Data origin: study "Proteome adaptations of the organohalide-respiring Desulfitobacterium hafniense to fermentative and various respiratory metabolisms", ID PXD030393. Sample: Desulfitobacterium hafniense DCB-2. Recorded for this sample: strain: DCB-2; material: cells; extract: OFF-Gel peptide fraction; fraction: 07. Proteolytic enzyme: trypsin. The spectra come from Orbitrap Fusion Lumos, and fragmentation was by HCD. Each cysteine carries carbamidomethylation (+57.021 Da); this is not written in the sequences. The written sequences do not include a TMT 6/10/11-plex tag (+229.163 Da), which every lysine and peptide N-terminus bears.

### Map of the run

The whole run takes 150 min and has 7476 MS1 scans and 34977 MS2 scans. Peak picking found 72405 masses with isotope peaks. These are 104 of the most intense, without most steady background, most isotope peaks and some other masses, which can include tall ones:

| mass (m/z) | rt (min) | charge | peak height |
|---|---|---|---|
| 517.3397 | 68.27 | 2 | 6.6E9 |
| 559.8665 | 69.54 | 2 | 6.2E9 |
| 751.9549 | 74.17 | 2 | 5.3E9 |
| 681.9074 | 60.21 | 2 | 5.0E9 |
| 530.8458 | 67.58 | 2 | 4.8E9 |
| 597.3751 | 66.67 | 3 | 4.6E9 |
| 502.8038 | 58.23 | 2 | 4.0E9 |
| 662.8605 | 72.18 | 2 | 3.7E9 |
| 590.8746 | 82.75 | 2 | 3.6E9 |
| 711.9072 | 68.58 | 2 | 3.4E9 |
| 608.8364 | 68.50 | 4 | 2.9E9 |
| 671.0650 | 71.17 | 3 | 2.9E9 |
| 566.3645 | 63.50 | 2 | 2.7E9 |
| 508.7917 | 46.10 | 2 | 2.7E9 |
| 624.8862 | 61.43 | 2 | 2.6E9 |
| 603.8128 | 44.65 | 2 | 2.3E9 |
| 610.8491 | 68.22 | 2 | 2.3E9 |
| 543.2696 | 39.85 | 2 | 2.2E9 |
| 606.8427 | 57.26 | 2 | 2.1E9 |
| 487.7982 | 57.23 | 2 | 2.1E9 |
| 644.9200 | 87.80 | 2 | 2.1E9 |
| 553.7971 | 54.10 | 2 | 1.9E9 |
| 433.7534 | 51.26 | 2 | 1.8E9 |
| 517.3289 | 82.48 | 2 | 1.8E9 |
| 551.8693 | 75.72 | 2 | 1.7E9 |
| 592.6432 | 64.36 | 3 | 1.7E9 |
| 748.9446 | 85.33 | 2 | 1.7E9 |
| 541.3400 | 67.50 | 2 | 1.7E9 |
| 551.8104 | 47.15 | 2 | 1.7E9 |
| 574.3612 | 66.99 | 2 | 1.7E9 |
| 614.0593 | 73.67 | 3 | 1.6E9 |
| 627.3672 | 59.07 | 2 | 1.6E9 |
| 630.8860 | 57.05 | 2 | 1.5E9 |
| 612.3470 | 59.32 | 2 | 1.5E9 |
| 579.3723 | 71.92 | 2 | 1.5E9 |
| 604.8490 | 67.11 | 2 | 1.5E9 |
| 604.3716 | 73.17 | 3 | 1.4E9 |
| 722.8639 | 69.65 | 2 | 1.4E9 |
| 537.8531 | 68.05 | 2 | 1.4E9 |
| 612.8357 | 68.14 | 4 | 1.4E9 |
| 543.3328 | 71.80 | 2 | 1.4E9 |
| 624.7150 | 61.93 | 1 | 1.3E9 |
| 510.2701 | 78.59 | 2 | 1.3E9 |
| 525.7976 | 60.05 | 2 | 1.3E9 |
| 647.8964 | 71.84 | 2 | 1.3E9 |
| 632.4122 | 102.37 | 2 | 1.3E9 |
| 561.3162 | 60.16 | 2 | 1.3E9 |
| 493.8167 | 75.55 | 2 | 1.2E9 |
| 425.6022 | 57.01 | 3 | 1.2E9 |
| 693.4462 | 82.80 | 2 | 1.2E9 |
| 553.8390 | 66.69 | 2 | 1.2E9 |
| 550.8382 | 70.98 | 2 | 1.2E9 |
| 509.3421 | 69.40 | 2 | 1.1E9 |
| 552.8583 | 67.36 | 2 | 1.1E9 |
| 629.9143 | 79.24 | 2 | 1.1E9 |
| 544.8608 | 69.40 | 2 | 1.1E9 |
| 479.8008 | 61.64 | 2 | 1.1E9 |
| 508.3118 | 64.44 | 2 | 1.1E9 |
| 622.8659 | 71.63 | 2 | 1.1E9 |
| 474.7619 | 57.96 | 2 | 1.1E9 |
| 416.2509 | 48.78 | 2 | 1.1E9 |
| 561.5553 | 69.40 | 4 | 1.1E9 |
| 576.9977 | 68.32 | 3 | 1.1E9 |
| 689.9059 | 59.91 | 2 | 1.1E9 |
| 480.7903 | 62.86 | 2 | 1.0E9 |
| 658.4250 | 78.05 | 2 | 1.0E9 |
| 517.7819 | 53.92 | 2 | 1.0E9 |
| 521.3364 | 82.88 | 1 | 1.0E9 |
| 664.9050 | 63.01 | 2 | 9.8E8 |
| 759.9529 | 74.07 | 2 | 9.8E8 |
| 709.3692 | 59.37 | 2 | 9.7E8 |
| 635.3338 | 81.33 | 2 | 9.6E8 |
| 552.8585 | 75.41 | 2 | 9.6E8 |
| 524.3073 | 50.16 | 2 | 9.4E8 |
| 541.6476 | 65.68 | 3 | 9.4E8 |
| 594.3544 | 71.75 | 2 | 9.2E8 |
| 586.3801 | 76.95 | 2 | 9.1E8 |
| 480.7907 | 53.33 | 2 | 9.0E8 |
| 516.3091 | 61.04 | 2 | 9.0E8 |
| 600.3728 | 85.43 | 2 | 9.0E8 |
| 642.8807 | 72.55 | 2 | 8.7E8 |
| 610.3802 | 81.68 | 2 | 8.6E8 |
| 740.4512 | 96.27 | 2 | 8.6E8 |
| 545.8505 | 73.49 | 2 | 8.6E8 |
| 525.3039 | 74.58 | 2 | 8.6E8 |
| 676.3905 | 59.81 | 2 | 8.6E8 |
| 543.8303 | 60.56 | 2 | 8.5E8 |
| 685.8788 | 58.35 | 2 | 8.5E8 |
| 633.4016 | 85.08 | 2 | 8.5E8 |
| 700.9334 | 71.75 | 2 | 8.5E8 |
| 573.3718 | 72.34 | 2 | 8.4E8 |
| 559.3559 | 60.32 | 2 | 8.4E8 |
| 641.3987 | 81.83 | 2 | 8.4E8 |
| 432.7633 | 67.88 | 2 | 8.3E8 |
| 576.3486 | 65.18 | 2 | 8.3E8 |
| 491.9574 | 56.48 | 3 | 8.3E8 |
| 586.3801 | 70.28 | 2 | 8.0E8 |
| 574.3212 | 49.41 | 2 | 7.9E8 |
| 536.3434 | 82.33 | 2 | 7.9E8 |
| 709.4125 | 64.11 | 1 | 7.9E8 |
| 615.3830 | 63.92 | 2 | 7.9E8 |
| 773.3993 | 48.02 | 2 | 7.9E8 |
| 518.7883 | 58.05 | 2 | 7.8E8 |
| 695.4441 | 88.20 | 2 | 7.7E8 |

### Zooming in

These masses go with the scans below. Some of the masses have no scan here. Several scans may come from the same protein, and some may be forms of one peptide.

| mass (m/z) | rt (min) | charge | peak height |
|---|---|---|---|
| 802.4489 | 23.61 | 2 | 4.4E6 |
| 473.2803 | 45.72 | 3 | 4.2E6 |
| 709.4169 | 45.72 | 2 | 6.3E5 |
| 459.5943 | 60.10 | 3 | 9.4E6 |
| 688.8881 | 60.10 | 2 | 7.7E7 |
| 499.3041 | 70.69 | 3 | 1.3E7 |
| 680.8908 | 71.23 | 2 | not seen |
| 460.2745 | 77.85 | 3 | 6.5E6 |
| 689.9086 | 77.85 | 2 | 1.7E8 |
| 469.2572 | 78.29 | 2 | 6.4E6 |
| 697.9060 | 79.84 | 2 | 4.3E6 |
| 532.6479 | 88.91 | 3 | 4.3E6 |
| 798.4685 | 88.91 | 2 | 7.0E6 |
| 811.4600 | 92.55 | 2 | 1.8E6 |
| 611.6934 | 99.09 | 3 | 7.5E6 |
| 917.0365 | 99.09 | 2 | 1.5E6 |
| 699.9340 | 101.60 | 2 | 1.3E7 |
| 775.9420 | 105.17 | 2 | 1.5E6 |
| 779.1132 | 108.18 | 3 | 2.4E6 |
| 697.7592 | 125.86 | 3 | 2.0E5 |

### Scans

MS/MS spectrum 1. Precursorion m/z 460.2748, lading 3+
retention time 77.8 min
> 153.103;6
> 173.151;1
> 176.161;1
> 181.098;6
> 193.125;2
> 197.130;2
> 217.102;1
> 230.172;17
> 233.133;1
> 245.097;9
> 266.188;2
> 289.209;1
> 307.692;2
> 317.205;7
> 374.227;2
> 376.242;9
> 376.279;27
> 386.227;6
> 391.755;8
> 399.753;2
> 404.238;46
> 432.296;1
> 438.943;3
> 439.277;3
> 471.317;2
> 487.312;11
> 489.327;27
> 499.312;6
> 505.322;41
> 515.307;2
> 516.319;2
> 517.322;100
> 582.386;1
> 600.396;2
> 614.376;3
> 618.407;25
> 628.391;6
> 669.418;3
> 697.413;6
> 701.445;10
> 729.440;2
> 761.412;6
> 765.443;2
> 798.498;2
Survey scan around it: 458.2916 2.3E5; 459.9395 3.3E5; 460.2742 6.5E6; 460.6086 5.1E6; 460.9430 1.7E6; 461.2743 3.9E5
Suggested sequence: SSLPM(+15.99)IEK
Certainty: 0.99
Lower-ranked matches: none
From: Ribosome-recycling factor (frr, B8FRG2)
Fragment annotation:
217.102: PM(+15.99)-28 internal
230.172: cleaved tag
245.097: PM(+15.99) internal
289.209: a1
317.205: b1
376.242: a2
376.279: y1
386.227: b2-18
404.238: b2
438.943: precursor-64^3
439.277: precursor-64^3 iso1
487.312: y2-18
489.327: a3
499.312: b3-18
505.322: y2
517.322: b3
600.396: y3-18
614.376: b4
618.407: y3
697.413: b5-64
701.445: y4-64
761.412: b5
765.443: y4
798.498: y5-64

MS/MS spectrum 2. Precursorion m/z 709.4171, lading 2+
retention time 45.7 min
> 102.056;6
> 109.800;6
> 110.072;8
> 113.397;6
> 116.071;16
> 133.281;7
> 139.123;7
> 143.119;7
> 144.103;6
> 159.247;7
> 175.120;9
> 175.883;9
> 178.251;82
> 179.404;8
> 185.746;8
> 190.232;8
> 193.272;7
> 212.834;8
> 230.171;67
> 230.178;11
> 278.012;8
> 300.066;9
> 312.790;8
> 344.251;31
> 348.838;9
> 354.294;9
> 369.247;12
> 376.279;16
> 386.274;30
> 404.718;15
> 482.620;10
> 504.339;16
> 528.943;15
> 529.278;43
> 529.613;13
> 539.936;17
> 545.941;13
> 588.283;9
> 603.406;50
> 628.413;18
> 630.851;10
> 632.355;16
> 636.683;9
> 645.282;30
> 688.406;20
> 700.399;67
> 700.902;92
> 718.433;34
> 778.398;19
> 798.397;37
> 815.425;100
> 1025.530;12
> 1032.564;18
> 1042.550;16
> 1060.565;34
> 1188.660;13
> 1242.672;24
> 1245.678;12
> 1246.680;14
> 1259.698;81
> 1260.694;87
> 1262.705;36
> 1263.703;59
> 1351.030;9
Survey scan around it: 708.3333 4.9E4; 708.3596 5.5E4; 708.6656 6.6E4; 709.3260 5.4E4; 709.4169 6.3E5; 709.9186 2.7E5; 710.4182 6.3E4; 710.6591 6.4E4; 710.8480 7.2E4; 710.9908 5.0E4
Suggested sequence: RAQDDVQK
Certainty: 0.95
Lower-ranked matches: none
From: Ribosome-recycling factor (frr, B8FRG2)
Fragment annotation:
230.171: cleaved tag
376.279: y1
386.274: b1
504.339: y2
603.406: y3
700.399: b4
700.902: precursor-17^2
718.433: y4
798.397: b5-17
815.425: b5
1025.530: b7-17
1032.564: y7
1042.550: b7

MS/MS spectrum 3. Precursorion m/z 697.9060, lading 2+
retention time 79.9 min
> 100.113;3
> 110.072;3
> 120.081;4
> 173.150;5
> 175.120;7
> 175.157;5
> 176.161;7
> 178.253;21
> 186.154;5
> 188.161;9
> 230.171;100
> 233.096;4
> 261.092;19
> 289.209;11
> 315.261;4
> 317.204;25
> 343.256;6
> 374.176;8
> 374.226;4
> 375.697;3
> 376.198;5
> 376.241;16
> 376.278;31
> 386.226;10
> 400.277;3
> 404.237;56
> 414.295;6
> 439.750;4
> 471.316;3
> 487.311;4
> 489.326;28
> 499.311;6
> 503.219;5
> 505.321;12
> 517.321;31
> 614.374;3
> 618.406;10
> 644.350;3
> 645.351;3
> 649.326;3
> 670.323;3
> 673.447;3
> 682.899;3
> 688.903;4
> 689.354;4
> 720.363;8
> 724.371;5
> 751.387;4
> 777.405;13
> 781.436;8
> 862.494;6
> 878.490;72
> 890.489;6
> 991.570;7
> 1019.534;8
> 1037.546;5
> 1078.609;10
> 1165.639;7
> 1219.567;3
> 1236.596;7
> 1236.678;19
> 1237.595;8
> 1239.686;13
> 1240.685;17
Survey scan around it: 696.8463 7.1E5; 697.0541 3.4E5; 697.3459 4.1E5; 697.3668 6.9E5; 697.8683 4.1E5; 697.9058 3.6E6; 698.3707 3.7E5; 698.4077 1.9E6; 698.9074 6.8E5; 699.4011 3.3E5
Against scan 1, this peptide measures about 15.99 Da heavier. Shared peaks include that scan's b1, b2, b3, b4, y1, y2 and y3. Moved by the same mass: scan 1's b5 to 777.405, y4 to 781.436.
Suggested sequence: SSLPM(+31.99)IEK
Certainty: 0.90
Lower-ranked matches: none
From: Ribosome-recycling factor (frr, B8FRG2)
Fragment annotation:
230.171: cleaved tag
233.096: PM(+31.99)-28 internal
261.092: PM(+31.99) internal
289.209: a1
317.204: b1
374.176: LPM(+31.99) internal
376.241: a2
376.278: y1
386.226: b2-18
404.237: b2
439.750: y5^2
487.311: y2-18
489.326: a3
499.311: b3-18
503.219: PM(+31.99)IE internal
505.321: y2
517.321: b3
614.374: b4
618.406: y3
688.903: precursor-18^2
777.405: b5
781.436: y4
862.494: a6
878.490: y5
890.489: b6
991.570: y6
1019.534: b7
1078.609: y7

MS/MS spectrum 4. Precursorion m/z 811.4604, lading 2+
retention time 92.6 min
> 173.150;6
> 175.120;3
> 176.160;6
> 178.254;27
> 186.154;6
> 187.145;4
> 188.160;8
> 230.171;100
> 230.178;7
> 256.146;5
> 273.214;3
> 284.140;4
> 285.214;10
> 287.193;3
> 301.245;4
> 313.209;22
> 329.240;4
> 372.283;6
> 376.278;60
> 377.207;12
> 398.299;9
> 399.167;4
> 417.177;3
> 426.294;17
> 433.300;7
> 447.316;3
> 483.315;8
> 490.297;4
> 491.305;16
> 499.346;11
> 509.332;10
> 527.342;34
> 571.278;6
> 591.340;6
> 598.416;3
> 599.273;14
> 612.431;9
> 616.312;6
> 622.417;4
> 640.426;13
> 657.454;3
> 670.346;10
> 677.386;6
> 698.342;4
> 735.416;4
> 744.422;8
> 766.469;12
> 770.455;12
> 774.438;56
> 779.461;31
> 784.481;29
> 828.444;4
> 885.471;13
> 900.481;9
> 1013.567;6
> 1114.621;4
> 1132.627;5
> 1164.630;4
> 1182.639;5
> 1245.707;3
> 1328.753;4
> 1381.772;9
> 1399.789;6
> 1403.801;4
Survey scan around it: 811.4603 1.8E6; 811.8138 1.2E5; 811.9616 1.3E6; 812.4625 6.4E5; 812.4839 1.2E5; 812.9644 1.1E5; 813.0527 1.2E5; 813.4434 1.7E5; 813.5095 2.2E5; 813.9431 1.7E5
Suggested sequence: no peptide assigned

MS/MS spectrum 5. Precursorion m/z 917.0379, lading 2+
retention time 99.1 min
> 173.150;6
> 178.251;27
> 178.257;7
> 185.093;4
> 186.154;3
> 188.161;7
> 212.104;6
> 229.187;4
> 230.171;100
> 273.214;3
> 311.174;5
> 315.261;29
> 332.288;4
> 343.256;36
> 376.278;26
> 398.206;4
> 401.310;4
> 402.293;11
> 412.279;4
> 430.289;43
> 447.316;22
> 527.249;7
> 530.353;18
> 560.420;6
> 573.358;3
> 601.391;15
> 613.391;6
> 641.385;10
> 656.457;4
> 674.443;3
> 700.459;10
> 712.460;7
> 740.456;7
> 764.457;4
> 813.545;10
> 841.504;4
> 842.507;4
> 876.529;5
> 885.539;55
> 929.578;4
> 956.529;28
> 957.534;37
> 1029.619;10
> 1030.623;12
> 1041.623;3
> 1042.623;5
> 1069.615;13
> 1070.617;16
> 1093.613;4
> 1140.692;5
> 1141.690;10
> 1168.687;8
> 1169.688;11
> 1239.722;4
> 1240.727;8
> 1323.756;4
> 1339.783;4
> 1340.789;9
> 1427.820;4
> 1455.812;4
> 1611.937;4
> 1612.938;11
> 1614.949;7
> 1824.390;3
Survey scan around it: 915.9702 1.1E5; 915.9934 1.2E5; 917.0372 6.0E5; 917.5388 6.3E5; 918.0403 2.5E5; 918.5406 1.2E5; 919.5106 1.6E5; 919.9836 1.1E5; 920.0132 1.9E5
Suggested sequence: LSPNVTDIVAM(+15.99)AK
Certainty: 0.99
Lower-ranked matches: none
From: Dihydroorotate dehydrogenase (pyrD, B8FT08)
Fragment annotation:
230.171: cleaved tag
311.174: PNV internal
315.261: a1
343.256: b1
376.278: y1
398.206: SPNV internal
402.293: a2
412.279: b2-18
430.289: b2
447.316: y2
527.249: PNVTD internal
530.353: y3-64
601.391: y4-64
613.391: a4
641.385: b4
700.459: y5-64
712.460: a5
740.456: b5
764.457: y5
813.545: y6-64
841.504: b6
956.529: b7
1029.619: y8-64
1030.623: y8-64 iso1
1041.623: a8
1069.615: b8
1070.617: b8 iso1
1093.613: y8
1140.692: a9
1168.687: b9
1239.722: b10
1339.783: y11-64

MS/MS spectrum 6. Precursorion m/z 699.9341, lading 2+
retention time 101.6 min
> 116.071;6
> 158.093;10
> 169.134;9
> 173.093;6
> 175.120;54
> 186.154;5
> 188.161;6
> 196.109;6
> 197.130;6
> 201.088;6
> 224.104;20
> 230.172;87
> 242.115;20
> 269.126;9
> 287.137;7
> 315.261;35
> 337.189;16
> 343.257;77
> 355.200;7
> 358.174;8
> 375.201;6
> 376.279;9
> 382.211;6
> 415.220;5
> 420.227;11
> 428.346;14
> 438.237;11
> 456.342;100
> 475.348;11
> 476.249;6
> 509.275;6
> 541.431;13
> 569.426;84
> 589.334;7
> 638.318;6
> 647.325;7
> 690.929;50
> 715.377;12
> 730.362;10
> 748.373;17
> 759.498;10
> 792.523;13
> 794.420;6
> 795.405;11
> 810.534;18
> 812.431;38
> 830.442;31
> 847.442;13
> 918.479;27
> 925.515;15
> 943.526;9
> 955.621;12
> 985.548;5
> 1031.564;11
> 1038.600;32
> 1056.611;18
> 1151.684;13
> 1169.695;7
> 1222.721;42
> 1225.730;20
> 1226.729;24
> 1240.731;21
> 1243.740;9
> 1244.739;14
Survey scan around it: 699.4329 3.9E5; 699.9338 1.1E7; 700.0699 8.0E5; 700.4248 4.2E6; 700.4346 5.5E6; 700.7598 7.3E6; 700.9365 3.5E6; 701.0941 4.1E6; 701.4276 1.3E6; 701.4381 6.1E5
Suggested sequence: LLIP(+15.99)QLTAER
Certainty: 0.70
Lower-ranked matches: anything else (prob. 0.30)
From: Ribosome-recycling factor (frr, B8FRG2), if the peptide is right
Fragment annotation:
158.093: y1-17
173.093: TA internal
175.120: y1
201.088: AE internal
230.172: cleaved tag
242.115: P(+15.99)Q internal
287.137: y2-17
315.261: a1
343.257: b1
355.200: IP(+15.99)Q internal
358.174: y3-17
375.201: y3
415.220: LTAE internal
428.346: a2
456.342: b2
476.249: y4
541.431: a3
569.426: b3
589.334: y5
690.929: precursor-18^2
792.523: b5-18
810.534: b5
812.431: y7-18
830.442: y7
925.515: y8-18
943.526: y8
1038.600: y9-18
1056.611: y9

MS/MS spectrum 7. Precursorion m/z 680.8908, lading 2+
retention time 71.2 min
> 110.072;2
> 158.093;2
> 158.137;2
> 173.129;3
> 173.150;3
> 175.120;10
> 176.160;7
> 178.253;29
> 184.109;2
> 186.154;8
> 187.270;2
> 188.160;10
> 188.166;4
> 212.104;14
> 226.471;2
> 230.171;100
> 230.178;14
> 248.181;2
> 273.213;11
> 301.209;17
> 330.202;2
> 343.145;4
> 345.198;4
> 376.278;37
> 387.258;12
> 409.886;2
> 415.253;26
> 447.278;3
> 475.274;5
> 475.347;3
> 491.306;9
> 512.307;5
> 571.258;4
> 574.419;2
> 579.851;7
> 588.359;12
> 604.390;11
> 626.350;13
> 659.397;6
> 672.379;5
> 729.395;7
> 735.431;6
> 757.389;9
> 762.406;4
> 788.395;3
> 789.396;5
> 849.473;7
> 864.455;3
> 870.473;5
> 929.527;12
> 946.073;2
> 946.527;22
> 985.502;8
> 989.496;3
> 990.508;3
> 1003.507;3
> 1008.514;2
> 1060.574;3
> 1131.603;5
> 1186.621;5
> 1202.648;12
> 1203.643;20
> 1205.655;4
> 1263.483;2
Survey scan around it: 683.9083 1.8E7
Suggested sequence: ANPNMLDK
Certainty: 0.99
Lower-ranked matches: none
From: Ribosome-recycling factor (frr, B8FRG2)
Fragment annotation:
230.171: cleaved tag
273.213: a1
301.209: b1
343.145: PNM internal
376.278: y1
387.258: a2
415.253: b2
491.306: y2
512.307: b3
571.258: PNMLD internal
604.390: y3
626.350: b4
672.379: precursor-17^2
729.395: a5
735.431: y4
757.389: b5
849.473: y5
870.473: b6
946.527: y6
985.502: b7
1060.574: y7

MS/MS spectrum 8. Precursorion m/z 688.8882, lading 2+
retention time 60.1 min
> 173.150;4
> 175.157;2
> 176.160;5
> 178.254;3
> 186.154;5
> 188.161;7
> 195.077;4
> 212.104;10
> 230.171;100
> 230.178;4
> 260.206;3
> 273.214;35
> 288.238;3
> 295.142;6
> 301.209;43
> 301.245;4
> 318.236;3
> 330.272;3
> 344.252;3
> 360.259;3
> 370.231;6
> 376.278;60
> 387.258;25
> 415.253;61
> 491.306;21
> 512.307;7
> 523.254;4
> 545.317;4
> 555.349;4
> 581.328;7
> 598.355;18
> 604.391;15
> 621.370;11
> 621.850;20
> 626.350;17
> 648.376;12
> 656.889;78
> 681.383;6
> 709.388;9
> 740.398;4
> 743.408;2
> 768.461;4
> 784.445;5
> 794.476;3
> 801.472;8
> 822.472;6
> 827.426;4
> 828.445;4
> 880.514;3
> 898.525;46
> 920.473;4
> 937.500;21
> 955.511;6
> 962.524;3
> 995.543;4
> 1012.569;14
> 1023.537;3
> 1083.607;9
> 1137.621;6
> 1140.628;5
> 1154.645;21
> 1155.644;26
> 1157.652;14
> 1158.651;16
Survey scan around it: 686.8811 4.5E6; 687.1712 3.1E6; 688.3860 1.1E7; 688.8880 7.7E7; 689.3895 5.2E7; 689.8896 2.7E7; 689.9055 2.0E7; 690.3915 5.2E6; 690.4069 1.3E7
Against scan 7, this peptide measures about 15.99 Da heavier. The peaks in common include scan 7's b1, b2, b3, b4, y1, y2 and y3. Shifted by that mass: scan 7's y6 to 962.524.
Suggested sequence: ANPNM(+15.99)LDK
Certainty: 0.99
Lower-ranked matches: none
From: Ribosome-recycling factor (frr, B8FRG2)
Fragment annotation:
230.171: cleaved tag
273.214: a1
301.209: b1
376.278: y1
387.258: a2
415.253: b2
491.306: y2
512.307: b3
598.355: a4
604.391: y3
626.350: b4
656.889: precursor-64^2
709.388: b5-64
801.472: y5-64
822.472: b6-64
898.525: y6-64
937.500: b7-64
962.524: y6
1012.569: y7-64

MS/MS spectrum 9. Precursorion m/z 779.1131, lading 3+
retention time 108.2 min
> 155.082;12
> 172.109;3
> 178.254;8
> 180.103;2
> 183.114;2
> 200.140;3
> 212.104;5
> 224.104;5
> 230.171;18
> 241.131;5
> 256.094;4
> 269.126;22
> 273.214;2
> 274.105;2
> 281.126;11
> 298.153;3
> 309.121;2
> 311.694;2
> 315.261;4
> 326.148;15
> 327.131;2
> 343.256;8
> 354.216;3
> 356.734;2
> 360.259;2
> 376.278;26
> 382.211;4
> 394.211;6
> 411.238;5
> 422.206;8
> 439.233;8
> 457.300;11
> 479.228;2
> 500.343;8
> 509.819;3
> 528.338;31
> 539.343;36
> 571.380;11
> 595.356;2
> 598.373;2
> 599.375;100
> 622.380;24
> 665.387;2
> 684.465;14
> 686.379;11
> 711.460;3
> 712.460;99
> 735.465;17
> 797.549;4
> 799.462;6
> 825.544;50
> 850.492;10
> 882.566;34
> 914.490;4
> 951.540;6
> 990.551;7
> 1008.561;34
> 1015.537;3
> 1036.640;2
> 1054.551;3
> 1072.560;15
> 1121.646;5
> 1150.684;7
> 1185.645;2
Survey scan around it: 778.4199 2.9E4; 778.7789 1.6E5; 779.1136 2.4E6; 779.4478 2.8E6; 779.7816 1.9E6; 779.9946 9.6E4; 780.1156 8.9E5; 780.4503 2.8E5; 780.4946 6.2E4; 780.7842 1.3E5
Suggested sequence: LNAAIIGPGNIGTDLM(+15.99)YK
Certainty: 0.99
Lower-ranked matches: none
From: Acetaldehyde dehydrogenase (Dhaf_1244, B8G186)
Fragment annotation:
155.082: GP internal
212.104: GPG internal
230.171: cleaved tag
256.094: GTD-18 internal
269.126: PGN internal
274.105: GTD internal
315.261: a1
326.148: GPGN internal
343.256: b1
376.278: y1
382.211: PGNI internal
439.233: PGNIG internal
457.300: b2
500.343: a3
528.338: b3
539.343: y2
571.380: a4
599.375: b4
622.380: y3-64
684.465: a5
686.379: y3
712.460: b5
735.465: y4-64
797.549: a6
799.462: y4
825.544: b6
850.492: y5-64
882.566: b7
914.490: y5
951.540: y6-64
1008.561: y7-64
1015.537: y6
1036.640: b9
1054.551: y7-18
1072.560: y7
1121.646: y8-64
1150.684: b10
1185.645: y8

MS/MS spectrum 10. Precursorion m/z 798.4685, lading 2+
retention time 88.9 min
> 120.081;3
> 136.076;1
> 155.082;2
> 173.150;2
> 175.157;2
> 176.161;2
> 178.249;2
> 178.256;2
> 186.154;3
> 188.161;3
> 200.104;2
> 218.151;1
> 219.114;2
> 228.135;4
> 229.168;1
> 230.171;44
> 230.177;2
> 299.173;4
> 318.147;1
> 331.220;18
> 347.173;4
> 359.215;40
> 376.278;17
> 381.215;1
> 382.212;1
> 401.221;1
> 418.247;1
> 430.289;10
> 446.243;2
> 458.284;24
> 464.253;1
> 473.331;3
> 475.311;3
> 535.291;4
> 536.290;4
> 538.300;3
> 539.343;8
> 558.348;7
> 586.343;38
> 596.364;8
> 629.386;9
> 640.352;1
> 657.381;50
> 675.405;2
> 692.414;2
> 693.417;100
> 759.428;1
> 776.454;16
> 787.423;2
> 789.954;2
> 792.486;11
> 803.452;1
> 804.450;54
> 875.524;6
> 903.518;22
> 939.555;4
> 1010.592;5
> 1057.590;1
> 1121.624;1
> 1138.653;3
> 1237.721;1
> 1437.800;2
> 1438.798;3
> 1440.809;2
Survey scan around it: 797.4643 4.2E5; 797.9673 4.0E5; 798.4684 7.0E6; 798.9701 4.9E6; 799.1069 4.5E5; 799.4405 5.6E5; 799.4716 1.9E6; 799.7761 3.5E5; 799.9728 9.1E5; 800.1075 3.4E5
Suggested sequence: EVQAFVPGYK
Certainty: 0.99
Lower-ranked matches: none
From: Acetaldehyde dehydrogenase (Dhaf_1244, B8G186)
Fragment annotation:
120.081: imm. F
136.076: imm. Y
155.082: PG internal
200.104: QA internal
219.114: AF internal
228.135: VQ internal
230.171: cleaved tag
299.173: VQA internal
318.147: PGY internal
331.220: a1
347.173: QAF internal
359.215: b1
376.278: y1
401.221: FVPG internal
430.289: a2
446.243: VQAF internal
458.284: b2
539.343: y2
558.348: a3
586.343: b3
596.364: y3
629.386: a4
640.352: b4-17
657.381: b4
675.405: y4-18
693.417: y4
776.454: a5
787.423: b5-17
789.954: precursor-17^2
792.486: y5
804.450: b5
875.524: a6
903.518: b6
939.555: y6
1010.592: y7
1057.590: b8
1121.624: y8-17
1138.653: y8
1237.721: y9

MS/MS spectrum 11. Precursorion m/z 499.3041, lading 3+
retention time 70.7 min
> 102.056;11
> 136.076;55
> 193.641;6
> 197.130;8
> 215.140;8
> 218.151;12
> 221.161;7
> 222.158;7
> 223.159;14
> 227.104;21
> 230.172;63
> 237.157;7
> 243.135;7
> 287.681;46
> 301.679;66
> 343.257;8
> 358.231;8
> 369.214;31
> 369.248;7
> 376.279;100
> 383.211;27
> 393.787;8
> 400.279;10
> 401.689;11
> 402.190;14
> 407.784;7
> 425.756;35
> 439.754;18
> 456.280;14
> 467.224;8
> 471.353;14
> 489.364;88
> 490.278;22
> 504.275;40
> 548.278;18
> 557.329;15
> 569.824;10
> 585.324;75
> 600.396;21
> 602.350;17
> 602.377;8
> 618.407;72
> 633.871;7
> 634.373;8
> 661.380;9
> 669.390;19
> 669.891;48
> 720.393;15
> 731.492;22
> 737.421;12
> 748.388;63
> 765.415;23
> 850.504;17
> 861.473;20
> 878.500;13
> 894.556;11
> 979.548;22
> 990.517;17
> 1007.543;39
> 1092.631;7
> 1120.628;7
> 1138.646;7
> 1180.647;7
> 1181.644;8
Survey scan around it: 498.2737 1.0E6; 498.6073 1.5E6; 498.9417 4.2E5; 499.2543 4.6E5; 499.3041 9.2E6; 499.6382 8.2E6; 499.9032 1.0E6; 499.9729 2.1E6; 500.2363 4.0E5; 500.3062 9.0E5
Suggested sequence: RSEYLELK
Certainty: 0.99
Lower-ranked matches: none
From: Acetaldehyde dehydrogenase (Dhaf_1244, B8G186)
Fragment annotation:
102.056: imm. E
136.076: imm. Y
193.641: b1^2
215.140: LE-28 internal
230.172: cleaved tag
237.157: b2^2
243.135: LE internal
301.679: b3^2
376.279: y1
383.211: b4^2
439.754: b5^2
456.280: b2-17
471.353: y2-18
489.364: y2
504.275: b6^2
585.324: b3-17
600.396: y3-18
602.350: b3
618.407: y3
731.492: y4
737.421: a4
748.388: b4-17
765.415: b4
850.504: a5
861.473: b5-17
878.500: b5
894.556: y5
979.548: a6
990.517: b6-17
1007.543: b6
1092.631: y7-18
1120.628: b7

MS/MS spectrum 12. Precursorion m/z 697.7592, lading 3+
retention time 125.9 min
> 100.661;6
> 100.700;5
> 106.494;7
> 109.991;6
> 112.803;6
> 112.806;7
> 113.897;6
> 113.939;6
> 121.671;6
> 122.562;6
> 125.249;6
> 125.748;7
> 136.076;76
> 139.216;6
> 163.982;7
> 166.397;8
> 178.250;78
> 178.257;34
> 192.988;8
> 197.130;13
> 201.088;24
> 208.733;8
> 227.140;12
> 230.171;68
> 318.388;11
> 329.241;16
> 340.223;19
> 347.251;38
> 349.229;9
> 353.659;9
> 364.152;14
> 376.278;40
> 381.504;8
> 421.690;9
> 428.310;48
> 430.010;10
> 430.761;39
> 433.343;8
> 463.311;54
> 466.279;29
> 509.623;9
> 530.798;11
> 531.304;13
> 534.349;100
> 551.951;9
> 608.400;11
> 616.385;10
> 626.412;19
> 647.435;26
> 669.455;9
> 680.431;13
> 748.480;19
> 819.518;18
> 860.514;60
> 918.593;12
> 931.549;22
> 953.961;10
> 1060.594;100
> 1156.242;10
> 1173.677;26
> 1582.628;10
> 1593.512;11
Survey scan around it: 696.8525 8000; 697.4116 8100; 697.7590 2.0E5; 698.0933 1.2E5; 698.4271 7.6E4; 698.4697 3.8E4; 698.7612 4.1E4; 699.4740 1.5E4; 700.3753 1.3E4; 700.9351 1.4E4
Suggested sequence: VVPTAYAEIVATIASK
Certainty: 0.99
Lower-ranked matches: none
From: Acetaldehyde dehydrogenase (Dhaf_1244, B8G186)
Fragment annotation:
136.076: imm. Y
197.130: VP internal
201.088: AE internal
230.171: cleaved tag
329.241: b1
364.152: YAE internal
376.278: y1
428.310: b2
463.311: y2
534.349: y3
608.400: b4-18
616.385: y10^2
626.412: b4
647.435: y4
748.480: y5
819.518: y6
860.514: b6
918.593: y7
931.549: b7
1060.594: b8
1173.677: b9

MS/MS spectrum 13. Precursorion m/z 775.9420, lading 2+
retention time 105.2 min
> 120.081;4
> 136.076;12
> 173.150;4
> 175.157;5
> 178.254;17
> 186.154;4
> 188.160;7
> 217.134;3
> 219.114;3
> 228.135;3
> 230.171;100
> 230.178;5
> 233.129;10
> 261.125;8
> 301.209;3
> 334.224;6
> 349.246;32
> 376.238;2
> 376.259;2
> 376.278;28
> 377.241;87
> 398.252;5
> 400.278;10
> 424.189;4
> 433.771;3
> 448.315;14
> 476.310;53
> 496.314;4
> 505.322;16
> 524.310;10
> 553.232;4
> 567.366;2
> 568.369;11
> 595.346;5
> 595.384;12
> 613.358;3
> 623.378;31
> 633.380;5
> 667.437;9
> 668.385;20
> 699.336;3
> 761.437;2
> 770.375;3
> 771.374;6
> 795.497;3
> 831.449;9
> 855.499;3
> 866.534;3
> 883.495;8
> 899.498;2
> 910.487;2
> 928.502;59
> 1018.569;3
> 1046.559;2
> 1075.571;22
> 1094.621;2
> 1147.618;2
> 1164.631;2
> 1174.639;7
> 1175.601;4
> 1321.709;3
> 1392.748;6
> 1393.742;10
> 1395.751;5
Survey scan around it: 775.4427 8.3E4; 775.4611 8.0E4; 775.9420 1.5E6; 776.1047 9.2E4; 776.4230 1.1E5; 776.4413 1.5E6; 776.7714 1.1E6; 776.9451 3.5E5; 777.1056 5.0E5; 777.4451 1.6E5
Suggested sequence: FVFPYYEK
Certainty: 0.99
Lower-ranked matches: none
From: Uroporphyrinogen decarboxylase (URO-D) (Dhaf_2569, B8FV87)
Fragment annotation:
120.081: imm. F
136.076: imm. Y
230.171: cleaved tag
233.129: PY-28 internal
261.125: PY internal
349.246: a1
376.278: y1
377.241: b1
424.189: PYY internal
448.315: a2
476.310: b2
505.322: y2
553.232: PYYE internal
595.384: a3
623.378: b3
668.385: y3
831.449: y4
855.499: a5
883.495: b5
910.487: y5-18
928.502: y5
1018.569: a6
1046.559: b6
1075.571: y6
1174.639: y7
1175.601: b7

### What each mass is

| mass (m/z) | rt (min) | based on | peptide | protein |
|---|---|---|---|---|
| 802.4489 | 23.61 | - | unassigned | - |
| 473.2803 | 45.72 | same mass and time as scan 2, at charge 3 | RAQDDVQK | frr |
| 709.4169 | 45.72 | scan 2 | RAQDDVQK | frr |
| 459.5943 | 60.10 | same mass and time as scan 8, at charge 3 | ANPNM(+15.99)LDK | frr |
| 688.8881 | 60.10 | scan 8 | ANPNM(+15.99)LDK | frr |
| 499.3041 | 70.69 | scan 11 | RSEYLELK | Dhaf_1244 |
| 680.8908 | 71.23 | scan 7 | ANPNMLDK | frr |
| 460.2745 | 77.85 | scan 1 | SSLPM(+15.99)IEK | frr |
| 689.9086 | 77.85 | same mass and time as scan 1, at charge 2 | SSLPM(+15.99)IEK | frr |
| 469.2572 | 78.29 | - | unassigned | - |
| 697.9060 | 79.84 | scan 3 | SSLPM(+31.99)IEK | frr |
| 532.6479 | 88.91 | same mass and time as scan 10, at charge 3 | EVQAFVPGYK | Dhaf_1244 |
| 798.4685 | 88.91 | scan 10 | EVQAFVPGYK | Dhaf_1244 |
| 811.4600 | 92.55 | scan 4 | unassigned | - |
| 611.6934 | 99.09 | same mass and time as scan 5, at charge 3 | LSPNVTDIVAM(+15.99)AK | pyrD |
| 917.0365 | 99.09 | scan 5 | LSPNVTDIVAM(+15.99)AK | pyrD |
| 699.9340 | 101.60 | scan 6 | LLIP(+15.99)QLTAER (uncertain) | frr, if the peptide is right |
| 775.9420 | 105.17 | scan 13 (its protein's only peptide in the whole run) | FVFPYYEK | Uroporphyrinogen decarboxylase (URO-D) (B8FV87) (rests on one peptide) |
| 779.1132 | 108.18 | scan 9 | LNAAIIGPGNIGTDLM(+15.99)YK | Dhaf_1244 |
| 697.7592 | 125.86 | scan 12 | VVPTAYAEIVATIASK | Dhaf_1244 |

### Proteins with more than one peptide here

- Scans 1, 2, 3, 7 and 8: 3 peptides of Ribosome-recycling factor (frr, B8FRG2). These scans cover residues 32-39, 73-80 and 155-162 of its 185 residues. Scan 6 may belong here too.
- Scans 9, 10, 11 and 12: 4 peptides of Acetaldehyde dehydrogenase (Dhaf_1244, B8G186). These scans cover residues 6-23, 27-34, 143-158 and 232-241 of its 297 residues.